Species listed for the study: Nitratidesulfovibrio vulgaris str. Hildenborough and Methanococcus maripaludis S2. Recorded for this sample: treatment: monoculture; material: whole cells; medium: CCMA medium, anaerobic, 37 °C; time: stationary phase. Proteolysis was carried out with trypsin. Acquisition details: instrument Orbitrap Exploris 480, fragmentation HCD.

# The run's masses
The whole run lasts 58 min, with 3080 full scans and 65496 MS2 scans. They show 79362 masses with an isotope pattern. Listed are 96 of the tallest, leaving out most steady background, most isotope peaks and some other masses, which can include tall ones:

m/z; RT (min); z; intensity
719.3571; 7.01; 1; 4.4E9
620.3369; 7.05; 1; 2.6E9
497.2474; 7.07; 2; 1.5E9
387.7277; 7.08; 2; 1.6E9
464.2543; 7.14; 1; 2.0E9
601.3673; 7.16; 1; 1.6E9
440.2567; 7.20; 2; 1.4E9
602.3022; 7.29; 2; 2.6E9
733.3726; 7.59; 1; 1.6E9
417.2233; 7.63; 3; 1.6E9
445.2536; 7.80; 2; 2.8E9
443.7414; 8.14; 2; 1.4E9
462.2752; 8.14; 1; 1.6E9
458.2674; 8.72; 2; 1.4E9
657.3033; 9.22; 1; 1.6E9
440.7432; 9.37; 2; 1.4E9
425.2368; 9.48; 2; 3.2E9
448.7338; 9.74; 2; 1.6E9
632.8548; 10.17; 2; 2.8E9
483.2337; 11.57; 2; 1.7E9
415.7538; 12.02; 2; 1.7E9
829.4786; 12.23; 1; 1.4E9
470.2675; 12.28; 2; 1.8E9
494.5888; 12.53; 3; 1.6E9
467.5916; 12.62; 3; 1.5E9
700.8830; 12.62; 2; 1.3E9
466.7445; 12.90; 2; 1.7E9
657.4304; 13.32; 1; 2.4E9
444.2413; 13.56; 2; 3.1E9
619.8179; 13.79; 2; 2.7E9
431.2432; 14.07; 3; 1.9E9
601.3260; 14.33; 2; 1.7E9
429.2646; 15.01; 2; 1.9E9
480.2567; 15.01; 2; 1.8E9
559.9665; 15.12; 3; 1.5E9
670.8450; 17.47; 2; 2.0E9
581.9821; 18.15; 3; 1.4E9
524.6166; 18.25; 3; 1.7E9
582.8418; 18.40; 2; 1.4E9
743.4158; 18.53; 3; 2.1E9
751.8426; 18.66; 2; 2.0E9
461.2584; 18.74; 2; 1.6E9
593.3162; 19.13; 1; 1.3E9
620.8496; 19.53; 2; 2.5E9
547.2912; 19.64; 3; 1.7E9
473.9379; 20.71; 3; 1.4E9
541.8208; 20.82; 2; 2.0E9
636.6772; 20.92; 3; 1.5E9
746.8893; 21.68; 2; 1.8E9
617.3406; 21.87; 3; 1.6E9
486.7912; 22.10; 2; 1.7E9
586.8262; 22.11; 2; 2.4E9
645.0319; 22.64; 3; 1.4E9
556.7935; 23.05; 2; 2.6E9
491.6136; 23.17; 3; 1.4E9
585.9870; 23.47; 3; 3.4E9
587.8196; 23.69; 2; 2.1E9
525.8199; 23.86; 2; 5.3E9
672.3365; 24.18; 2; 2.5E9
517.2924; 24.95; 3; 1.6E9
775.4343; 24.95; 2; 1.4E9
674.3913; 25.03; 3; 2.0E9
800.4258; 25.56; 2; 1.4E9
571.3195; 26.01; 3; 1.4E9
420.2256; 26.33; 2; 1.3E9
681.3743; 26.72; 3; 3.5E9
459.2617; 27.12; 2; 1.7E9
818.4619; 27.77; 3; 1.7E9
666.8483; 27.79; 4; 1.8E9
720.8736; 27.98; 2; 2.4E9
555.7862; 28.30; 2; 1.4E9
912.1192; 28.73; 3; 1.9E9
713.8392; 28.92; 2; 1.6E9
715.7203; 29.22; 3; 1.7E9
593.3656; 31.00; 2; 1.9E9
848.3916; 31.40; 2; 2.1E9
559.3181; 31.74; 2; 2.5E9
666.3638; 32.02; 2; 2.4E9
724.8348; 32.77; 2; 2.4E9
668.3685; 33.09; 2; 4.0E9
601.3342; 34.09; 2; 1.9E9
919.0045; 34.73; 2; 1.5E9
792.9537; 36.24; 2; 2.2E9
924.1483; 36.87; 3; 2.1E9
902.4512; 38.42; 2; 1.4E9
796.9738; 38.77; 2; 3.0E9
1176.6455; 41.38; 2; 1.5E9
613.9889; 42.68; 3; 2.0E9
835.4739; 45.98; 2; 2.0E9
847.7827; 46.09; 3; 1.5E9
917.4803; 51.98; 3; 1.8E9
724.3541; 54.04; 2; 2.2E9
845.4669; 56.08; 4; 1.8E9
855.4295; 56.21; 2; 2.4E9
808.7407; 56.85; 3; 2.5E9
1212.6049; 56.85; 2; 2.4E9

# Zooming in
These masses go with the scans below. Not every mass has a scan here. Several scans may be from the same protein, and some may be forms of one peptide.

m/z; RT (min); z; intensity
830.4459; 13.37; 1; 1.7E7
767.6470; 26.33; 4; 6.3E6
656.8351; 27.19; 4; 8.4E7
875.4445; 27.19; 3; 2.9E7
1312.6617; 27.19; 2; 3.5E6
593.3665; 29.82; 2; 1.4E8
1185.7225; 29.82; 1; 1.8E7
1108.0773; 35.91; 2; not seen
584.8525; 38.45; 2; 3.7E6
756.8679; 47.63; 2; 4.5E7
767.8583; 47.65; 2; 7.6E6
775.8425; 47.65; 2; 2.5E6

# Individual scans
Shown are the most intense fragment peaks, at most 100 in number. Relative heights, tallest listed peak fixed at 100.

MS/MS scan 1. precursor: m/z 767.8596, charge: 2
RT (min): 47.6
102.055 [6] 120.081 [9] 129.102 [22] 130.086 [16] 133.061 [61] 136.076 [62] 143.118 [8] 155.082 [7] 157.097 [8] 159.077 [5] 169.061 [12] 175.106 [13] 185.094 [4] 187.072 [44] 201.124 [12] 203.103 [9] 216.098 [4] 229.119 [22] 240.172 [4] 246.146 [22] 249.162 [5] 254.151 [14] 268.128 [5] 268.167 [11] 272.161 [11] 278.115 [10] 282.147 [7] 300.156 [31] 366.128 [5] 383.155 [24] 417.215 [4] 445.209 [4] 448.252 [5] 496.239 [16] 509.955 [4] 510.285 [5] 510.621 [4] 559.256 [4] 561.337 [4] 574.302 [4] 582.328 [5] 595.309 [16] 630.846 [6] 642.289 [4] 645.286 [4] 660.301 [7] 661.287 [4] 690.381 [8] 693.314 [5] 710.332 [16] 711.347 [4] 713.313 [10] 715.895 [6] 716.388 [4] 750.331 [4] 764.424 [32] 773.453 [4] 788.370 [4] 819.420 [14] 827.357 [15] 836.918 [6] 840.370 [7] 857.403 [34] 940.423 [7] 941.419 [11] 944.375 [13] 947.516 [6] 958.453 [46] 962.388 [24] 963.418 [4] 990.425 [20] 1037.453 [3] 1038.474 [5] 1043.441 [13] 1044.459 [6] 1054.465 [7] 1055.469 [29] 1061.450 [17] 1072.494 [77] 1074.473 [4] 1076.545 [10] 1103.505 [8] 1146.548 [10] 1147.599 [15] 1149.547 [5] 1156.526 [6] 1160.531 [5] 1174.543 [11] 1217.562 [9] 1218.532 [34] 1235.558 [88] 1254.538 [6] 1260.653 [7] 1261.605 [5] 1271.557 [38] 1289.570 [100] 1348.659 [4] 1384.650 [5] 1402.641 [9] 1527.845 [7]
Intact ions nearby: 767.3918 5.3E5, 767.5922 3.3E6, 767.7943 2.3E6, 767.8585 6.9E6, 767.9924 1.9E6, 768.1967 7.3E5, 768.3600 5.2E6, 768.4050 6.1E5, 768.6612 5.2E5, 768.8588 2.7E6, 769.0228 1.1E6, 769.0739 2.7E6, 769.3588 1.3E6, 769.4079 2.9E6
Annotation: y1 +N 133.061, y2 +L 246.146, y3 +D[+21.9819] 383.155, y4 +L 496.239, y5 +V 595.309, y6 +D 710.332, y7 +F 857.403, y8 +T 958.453, y9 +N 1072.494, y10 +Y 1235.558, b2 +EG 187.072, b3 +I 300.156, b11 1289.570, b12 +L 1402.641, y2-NH3 229.119, y3-NH3 366.128, y6-NH3 693.314, y7-NH3 840.370, y8-NH3 941.419, y9-NH3 1055.469, y10-NH3 1218.532, b2-H2O 169.061, b3-H2O 282.147, b4-H2O 445.209, b5-H2O 559.256, b6-H2O 660.301, b6-NH3 661.287, b11-H2O 1271.557, b12-H2O 1384.650, a1 102.055, a2 159.077, a3 272.161, int NT 216.098, int YN 278.115, Imm-F 120.081, Imm-Y 136.076
Candidate: EGIYNTFDVLDLN and a sodium ion in place of a proton (+21.982 Da), position not fixed by the fragments
Probability correct: 0.90
Protein: 4-hydroxy-tetrahydrodipicolinate reductase (dapB, Q6LYR5)

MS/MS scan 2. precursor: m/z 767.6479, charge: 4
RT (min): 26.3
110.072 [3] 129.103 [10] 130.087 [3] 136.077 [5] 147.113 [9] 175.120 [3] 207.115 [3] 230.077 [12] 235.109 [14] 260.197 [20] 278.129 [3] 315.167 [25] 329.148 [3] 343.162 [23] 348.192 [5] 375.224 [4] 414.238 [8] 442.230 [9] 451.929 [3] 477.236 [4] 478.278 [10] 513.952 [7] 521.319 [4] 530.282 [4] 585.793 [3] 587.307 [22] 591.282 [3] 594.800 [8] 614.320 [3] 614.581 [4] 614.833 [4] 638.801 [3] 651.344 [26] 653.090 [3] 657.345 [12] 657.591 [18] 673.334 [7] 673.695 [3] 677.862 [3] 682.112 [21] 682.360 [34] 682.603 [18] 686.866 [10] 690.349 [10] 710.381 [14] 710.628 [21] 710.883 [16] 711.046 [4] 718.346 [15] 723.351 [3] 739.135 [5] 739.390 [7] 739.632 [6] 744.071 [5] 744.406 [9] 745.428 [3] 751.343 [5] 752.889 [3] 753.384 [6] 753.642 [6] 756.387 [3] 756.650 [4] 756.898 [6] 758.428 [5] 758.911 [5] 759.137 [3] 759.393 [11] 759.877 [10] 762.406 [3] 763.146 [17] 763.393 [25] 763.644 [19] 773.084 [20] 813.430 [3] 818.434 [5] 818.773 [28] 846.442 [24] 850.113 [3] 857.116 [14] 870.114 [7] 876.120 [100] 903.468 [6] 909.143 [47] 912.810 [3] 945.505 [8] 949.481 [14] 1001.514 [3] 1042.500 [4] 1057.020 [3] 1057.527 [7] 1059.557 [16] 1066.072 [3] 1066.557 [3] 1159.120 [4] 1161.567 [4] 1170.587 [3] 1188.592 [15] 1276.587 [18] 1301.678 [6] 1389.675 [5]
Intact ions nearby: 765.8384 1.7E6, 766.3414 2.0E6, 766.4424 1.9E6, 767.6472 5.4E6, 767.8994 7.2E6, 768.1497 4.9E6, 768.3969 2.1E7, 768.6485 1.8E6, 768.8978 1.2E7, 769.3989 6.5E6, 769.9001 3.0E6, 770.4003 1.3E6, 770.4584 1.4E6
Annotation: y1 +R 175.120, y8++ 478.278, y11+++ +RLE 451.929, y13+++ +GE 513.952, y18++ 1066.072, y18+++ 711.046, y19+++ +V 744.071, y20++ +S 1159.120, y20+++ 773.084, y21+++ +H 818.773, y22+++ +D 857.116, y23+++ +G 876.120, y24+++ +V 909.143, y25++++ +I 710.381, y26++++ +D 739.135, b3 +GGD 230.077, b4 +I 343.162, b5 +V 442.230, b8 +GDH 751.343, b20++ 1057.020, a4 315.167, a5 414.238, prec-H2O++++ 763.146, prec-NH3++++ 763.393, Imm-H 110.072, y25++++ M+1 710.628, y25++++ M+2 710.883, y26++++ M+1 739.390, y19+++ M+1 744.406, prec-NH3++++ M+1 763.644
Candidate: GGDIVGDHSVIFTTEGERLELSHRVTSR
Probability correct: 0.80
Could also be: GGDIVGDHTVIFTTDGERLELSHRVTSR (confidence 0.10)
The fragments do not clearly separate these candidates.
Protein: 4-hydroxy-tetrahydrodipicolinate reductase (dapB, Q6LYR5), if the peptide is right
Probable second peptide in the scan: YAIENVKMPDDLK (2+, m/z 768.40): y1 147.113, b2 235.109, y2 260.197, b3 348.192, y3 375.224, b4 477.236, y5 587.307, b5 591.282, b6 690.349, y6 718.346, y7 846.442, b8 949.481, y9 1059.557, b10 1161.567, y10 1188.592, b11 1276.587, y11 1301.678, b12 1389.675

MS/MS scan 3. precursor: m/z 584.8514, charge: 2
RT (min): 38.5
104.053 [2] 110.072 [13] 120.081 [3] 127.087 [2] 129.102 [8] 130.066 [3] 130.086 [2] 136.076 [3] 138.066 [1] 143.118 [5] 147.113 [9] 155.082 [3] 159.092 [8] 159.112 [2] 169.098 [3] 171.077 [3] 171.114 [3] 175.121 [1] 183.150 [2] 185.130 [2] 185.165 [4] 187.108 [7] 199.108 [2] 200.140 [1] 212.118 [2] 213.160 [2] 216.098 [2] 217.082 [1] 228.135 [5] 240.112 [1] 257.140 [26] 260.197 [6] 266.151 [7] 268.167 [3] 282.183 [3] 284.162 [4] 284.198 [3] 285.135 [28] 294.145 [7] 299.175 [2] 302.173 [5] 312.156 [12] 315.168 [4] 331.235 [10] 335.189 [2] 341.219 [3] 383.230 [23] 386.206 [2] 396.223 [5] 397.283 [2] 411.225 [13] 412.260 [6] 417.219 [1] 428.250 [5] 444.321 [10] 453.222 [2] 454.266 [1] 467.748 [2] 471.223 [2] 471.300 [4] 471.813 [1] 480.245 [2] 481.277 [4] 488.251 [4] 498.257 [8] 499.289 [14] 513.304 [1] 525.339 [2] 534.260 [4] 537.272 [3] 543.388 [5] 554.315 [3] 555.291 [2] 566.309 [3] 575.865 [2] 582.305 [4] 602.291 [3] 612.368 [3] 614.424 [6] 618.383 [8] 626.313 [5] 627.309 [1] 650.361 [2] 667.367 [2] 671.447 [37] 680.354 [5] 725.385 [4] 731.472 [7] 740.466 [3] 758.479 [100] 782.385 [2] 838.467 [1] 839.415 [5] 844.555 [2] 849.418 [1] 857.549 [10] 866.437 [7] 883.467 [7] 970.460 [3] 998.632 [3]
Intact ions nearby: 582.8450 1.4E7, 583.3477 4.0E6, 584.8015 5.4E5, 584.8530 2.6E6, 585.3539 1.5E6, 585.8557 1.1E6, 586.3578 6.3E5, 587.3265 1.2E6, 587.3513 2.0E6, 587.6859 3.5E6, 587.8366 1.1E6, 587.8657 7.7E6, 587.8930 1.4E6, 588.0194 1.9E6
Annotation: y1 +K 147.113, y2 +I 260.197, y3 +A 331.235, y4 +L 444.321, y5 +V 543.388, y6 +A 614.424, y7 +G 671.447, y8 +S 758.479, y9 +V 857.549, b3 +[-17.0265]-QSL 312.156, b4 +V 411.225, b5 +S 498.257, b7 +GA 626.313, b8 +V 725.385, b9 +L 838.467, y1-H2O 129.102, y1-NH3 130.086, y8-H2O 740.466, b3-H2O 294.145, b5-H2O 480.245, b6-H2O 537.272, a2 171.077, a3 284.162, a4 383.230, int AV-CO 143.118, int VS-CO 159.112, int VS-H2O 169.098, int AV 171.114, int LA 185.130, int LV-CO 185.165, int VS 187.108, int LV 213.160, int SGA 216.098, int GAV 228.135, int AVL 284.198, int VSGA 315.168, int GAVL 341.219, int VLAI 397.283
Candidate: [-17.0265]-QSLVSGAVLAIK
Probability correct: 0.99
Protein: 4-hydroxy-tetrahydrodipicolinate reductase (dapB, Q6LYR5)

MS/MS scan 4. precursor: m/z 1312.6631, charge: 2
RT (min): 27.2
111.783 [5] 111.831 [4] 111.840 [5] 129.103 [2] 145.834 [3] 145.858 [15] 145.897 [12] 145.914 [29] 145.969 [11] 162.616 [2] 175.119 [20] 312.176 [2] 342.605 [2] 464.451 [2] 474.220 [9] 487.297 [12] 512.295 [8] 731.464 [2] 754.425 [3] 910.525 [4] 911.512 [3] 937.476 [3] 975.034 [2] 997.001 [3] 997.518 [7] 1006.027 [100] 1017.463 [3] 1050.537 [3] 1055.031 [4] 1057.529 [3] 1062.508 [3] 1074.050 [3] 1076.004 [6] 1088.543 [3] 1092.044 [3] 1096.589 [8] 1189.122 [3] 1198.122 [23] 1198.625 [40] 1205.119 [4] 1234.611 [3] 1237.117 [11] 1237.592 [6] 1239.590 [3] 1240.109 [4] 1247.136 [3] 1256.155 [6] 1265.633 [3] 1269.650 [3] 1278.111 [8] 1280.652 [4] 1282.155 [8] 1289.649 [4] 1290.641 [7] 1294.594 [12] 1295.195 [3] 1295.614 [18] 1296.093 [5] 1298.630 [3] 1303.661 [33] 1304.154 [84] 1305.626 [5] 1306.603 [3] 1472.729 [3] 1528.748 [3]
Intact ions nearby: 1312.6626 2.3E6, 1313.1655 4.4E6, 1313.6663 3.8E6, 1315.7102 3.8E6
Annotation: y1 +R 175.119, y2 +H 312.176, y4 +LS 512.295, y6 +LE 754.425, y7 +R 910.525, y9 +GE 1096.589, y16++ 937.476, y17++ +H 1006.027, y19++ +GD 1092.044, y21++ +IV 1198.122, b11 1050.537, b13 +FT 1298.630, b15 +TE 1528.748, y17-H2O++ 997.001, y17-NH3++ 997.518, y18-NH3++ 1055.031, y21-H2O++ 1189.122, y22-NH3++ 1247.136, b13-H2O 1280.652, prec-H2O++ 1303.661, prec-NH3++ 1304.154, y21++ M+1 1198.625
Candidate: GGDIVGDHSVIFTTEGERLELSHR
Probability correct: 0.90
Could also be: GGDIVGDHTVIFTTDGERLELSHR (confidence 0.05)
The fragments do not clearly separate these candidates.
Protein: 4-hydroxy-tetrahydrodipicolinate reductase (dapB, Q6LYR5)

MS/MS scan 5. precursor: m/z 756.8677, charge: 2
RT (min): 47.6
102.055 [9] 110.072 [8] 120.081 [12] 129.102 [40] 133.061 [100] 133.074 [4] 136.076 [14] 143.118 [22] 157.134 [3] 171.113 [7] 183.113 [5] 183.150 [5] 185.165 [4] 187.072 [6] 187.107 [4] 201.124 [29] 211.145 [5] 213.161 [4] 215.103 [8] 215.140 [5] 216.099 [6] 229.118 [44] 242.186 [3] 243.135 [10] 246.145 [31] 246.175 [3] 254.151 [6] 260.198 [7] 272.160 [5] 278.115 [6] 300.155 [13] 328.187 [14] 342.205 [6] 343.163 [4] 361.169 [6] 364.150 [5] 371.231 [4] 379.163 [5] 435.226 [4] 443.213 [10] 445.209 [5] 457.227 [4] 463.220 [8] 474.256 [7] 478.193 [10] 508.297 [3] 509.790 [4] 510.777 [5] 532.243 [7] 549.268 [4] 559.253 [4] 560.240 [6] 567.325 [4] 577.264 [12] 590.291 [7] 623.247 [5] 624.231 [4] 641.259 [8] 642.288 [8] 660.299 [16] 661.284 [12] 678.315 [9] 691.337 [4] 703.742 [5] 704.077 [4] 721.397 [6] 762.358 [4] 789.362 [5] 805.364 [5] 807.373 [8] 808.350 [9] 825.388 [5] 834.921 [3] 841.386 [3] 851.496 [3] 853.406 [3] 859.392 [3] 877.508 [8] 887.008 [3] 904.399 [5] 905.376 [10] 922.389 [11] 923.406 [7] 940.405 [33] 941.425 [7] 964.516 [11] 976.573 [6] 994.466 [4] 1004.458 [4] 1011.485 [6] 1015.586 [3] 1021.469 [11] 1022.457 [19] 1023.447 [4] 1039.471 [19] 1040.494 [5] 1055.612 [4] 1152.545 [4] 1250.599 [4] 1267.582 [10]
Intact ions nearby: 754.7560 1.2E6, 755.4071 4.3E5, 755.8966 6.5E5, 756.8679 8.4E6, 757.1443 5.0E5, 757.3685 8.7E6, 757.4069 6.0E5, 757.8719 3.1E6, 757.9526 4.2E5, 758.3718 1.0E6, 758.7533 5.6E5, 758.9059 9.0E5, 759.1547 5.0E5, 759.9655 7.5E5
Against scan 1, the neutral mass is about 21.98 Da lighter. The peaks in common include scan 1's b2, b3, y1 and y2. Shifted by that mass: that scan's b11 to 1267.582, y3 to 361.169, y4 to 474.256.
Annotation: y1 +N 133.061, y2 +L 246.145, y3 +D 361.169, y4 +L 474.256, b2 +EG 187.072, b3 +I 300.155, b4 +Y 463.220, b5 +N 577.264, b6 +T 678.315, b7 +F 825.388, b8 +D 940.405, b9 +V 1039.471, b10 +L 1152.545, b11 +D 1267.582, y2-NH3 229.118, y3-H2O 343.163, y4-NH3 457.227, b4-H2O 445.209, b5-H2O 559.253, b5-NH3 560.240, b6-H2O 660.299, b6-NH3 661.284, b7-H2O 807.373, b7-NH3 808.350, b8-H2O 922.389, b9-H2O 1021.469, b9-NH3 1022.457, a1 102.055, a3 272.160, a4 435.226, a5 549.268, a9 1011.485, int GI-CO 143.118, int GI 171.113, int VL-CO 185.165, int DV-CO 187.107, int VL 213.161, int DV 215.103, int NT 216.099, int YN 278.115, int DVL 328.187, int LDL 342.205, int TFD 364.150, int YNT 379.163, int DVLD 443.213, int NTFD 478.193, Imm-F 120.081, Imm-Y 136.076
Candidate: EGIYNTFDVLDLN
Probability correct: 0.99
Protein: 4-hydroxy-tetrahydrodipicolinate reductase (dapB, Q6LYR5)

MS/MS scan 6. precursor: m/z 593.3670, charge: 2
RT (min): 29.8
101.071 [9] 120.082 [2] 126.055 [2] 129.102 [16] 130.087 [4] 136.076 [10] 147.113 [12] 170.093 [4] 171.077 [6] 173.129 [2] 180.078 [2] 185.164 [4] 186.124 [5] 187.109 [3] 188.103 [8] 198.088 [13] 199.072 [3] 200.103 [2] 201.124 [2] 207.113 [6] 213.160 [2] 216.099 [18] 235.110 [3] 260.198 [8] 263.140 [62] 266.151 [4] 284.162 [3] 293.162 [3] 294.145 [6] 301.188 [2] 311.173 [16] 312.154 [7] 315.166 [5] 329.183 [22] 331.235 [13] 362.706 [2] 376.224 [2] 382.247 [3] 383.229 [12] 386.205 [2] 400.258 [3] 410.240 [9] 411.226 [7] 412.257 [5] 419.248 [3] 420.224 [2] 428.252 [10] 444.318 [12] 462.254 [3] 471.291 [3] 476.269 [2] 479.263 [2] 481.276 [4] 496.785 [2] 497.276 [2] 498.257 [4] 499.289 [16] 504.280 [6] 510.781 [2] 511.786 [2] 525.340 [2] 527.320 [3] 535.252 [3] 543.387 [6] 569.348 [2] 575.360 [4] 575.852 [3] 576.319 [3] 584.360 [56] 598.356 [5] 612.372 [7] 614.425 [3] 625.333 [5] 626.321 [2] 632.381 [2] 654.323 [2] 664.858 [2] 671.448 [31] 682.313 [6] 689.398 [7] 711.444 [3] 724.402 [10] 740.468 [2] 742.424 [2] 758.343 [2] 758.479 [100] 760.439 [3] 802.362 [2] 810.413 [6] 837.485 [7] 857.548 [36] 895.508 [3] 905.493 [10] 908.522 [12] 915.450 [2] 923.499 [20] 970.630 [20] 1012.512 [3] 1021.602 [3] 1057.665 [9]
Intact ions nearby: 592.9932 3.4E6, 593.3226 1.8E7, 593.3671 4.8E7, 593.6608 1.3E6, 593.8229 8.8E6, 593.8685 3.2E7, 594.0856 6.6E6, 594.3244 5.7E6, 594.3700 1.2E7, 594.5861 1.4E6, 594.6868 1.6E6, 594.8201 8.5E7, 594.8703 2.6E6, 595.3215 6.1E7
Against scan 3, this peptide measures about 17.03 Da heavier. Recurring here: scan 3's y2, y3, y4, y5, y6, y7, y8 and y9. Shifted by that mass: scan 3's b3 to 329.183, b4 to 428.252.
Annotation: y1 +K 147.113, y2 +I 260.198, y3 +A 331.235, y4 +L 444.318, y5 +V 543.387, y6 +A 614.425, y7 +G 671.448, y8 +S 758.479, y9 +V 857.548, y10 +L 970.630, y11 +S 1057.665, b2 +QS 216.099, b3 +L 329.183, b4 +V 428.252, y1-H2O 129.102, y1-NH3 130.087, y8-H2O 740.468, b2-H2O 198.088, b2-NH3 199.072, b3-H2O 311.173, b3-NH3 312.154, b4-H2O 410.240, b4-NH3 411.226, b5-H2O 497.276, b5-NH3 498.257, b7-H2O 625.333, b7-NH3 626.321, b8-H2O 724.402, b9-H2O 837.485, b10-H2O 908.522, b11-H2O 1021.602, a1 101.071, a2 188.103, a3 301.188, a4 400.258, prec-H2O++ 584.360, int SL-CO 173.129, int LV-CO 185.164, int VS 187.109, int SL 201.124, int LV 213.160, int VSGA 315.166
Candidate: QSLVSGAVLAIK
Probability correct: 0.99
Protein: 4-hydroxy-tetrahydrodipicolinate reductase (dapB, Q6LYR5)
Probable second peptide in the scan: YAGKDFKIPF (2+, m/z 593.32): b2 235.110, y2 263.140, y3 376.224, b4 420.224, b5 535.252, b7 810.413, b8 923.499

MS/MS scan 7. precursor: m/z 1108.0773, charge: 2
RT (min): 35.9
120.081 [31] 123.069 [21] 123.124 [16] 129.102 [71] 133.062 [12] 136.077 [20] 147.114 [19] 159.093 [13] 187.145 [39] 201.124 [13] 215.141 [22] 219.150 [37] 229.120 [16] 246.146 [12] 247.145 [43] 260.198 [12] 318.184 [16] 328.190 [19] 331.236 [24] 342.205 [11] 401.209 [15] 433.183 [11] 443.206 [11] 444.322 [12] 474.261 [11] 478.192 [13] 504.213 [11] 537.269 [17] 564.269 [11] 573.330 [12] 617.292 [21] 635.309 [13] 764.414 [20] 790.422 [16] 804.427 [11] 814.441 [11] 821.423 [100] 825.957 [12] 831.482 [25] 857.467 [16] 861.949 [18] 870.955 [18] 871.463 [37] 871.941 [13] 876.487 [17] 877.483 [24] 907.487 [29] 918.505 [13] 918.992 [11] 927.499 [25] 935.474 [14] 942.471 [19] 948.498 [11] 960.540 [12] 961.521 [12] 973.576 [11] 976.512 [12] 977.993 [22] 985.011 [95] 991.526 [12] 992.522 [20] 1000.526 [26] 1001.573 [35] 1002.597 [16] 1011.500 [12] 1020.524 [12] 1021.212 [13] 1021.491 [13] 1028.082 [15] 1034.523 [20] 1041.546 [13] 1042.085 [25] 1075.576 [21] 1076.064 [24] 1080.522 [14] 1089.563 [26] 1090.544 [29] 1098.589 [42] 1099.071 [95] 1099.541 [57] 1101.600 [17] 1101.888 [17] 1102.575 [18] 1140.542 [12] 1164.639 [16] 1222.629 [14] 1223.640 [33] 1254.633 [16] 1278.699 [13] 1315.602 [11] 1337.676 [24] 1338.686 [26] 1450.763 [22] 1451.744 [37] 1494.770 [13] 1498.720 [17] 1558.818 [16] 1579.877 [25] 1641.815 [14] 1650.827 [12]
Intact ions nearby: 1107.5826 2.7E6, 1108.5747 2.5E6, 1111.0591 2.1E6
Annotation: y1 +N 133.062, y2 +L 246.146, y4 +LD 474.261, y5 +V 573.330, b2 +FV 247.145, b3 +A 318.184, b7 831.482, b9 +GI 1001.573, b10 +Y 1164.639, b11 +N 1278.699, b14 +TFD 1641.815, b14++ 821.423, b15++ +V 870.955, b16++ +L 927.499, b17++ +D 985.011, b18++ +L 1041.546, y2-NH3 229.120, b7-NH3 814.441, b8-NH3 871.463, b15-H2O++ 861.949, b16-H2O++ 918.505, b16-NH3++ 918.992, b17-NH3++ 976.512, a2 219.150, prec-H2O++ 1098.589, prec-NH3++ 1099.071, int DVL 328.190, int LDL 342.205, int NTFD 478.192, Imm-F 120.081, Imm-Y 136.077
Candidate: FVAQKKEGIYNTFDVLDLN with an M+1 precursor
Probability correct: 0.99
Protein: 4-hydroxy-tetrahydrodipicolinate reductase (dapB, Q6LYR5)

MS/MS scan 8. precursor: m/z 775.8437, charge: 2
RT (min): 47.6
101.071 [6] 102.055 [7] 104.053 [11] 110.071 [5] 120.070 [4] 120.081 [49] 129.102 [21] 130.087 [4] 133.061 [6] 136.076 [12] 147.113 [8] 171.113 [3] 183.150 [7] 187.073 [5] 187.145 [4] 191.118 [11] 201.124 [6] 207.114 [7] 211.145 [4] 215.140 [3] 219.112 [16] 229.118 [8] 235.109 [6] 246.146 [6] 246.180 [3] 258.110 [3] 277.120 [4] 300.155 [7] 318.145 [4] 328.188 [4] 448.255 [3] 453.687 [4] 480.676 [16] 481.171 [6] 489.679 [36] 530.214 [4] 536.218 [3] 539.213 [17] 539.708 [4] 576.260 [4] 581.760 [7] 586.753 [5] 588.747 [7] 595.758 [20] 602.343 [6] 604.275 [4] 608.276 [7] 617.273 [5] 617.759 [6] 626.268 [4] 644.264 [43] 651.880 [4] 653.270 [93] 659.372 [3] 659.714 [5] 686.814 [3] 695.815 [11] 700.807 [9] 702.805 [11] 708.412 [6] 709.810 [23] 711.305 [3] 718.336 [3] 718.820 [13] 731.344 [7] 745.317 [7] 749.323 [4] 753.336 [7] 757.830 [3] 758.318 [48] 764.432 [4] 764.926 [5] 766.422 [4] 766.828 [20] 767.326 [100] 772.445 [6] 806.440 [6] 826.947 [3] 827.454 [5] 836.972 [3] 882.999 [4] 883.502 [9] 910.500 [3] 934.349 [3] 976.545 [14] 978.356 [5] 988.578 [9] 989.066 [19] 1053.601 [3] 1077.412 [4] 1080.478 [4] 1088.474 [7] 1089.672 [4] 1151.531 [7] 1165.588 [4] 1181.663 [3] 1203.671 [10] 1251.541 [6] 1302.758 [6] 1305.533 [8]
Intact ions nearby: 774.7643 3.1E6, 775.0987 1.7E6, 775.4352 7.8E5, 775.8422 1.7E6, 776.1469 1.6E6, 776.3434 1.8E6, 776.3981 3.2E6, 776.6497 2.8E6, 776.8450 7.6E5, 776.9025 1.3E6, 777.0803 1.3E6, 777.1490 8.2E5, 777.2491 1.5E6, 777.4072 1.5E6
Annotation: y1 +N 133.061, y2 +L 246.146, y9 1088.474, y10 +Y 1251.541, b2 +EG 187.073, b3 +I 300.155, b8 978.356, b9 +V 1077.412, b11 +LD 1305.533, y2-NH3 229.118, a1 102.055, prec-H2O++ 766.828, prec-NH3++ 767.326, int VLD 328.188, int D[+37.9559]VLD 481.171, Imm-F 120.081, Imm-Y 136.076
Candidate: EGIYNTFDVLDLN plus a potassium ion in place of a proton (+37.956 Da), site not determined
Probability correct: 0.30
Protein: 4-hydroxy-tetrahydrodipicolinate reductase (dapB, Q6LYR5), if the peptide is right

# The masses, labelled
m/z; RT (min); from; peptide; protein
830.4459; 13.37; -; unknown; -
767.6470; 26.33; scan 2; GGDIVGDHSVIFTTEGERLELSHRVTSR (uncertain); dapB, if the peptide is right
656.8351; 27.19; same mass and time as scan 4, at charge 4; GGDIVGDHSVIFTTEGERLELSHR; dapB
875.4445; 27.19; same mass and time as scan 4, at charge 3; GGDIVGDHSVIFTTEGERLELSHR; dapB
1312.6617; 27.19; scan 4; GGDIVGDHSVIFTTEGERLELSHR; dapB
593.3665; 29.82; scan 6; QSLVSGAVLAIK; dapB
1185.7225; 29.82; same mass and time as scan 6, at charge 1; QSLVSGAVLAIK; dapB
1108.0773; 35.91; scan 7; FVAQKKEGIYNTFDVLDLN with an M+1 precursor; dapB
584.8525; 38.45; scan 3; [-17.0265]-QSLVSGAVLAIK; dapB
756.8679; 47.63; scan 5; EGIYNTFDVLDLN; dapB
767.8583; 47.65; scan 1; EGIYNTFDVLDLN + a sodium ion in place of a proton (+21.982 Da) (site open); dapB
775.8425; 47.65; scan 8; EGIYNTFDVLDLN with a potassium ion in place of a proton (+37.956 Da); the site is not settled (only a guess); dapB, if the peptide is right

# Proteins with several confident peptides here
- Scans 1, 3, 4, 5, 6 and 7: 4 peptides of 4-hydroxy-tetrahydrodipicolinate reductase (dapB, Q6LYR5). These scans cover residues 212-235 and 240-270 of its 270 residues. Scans 2 and 8 may belong here too.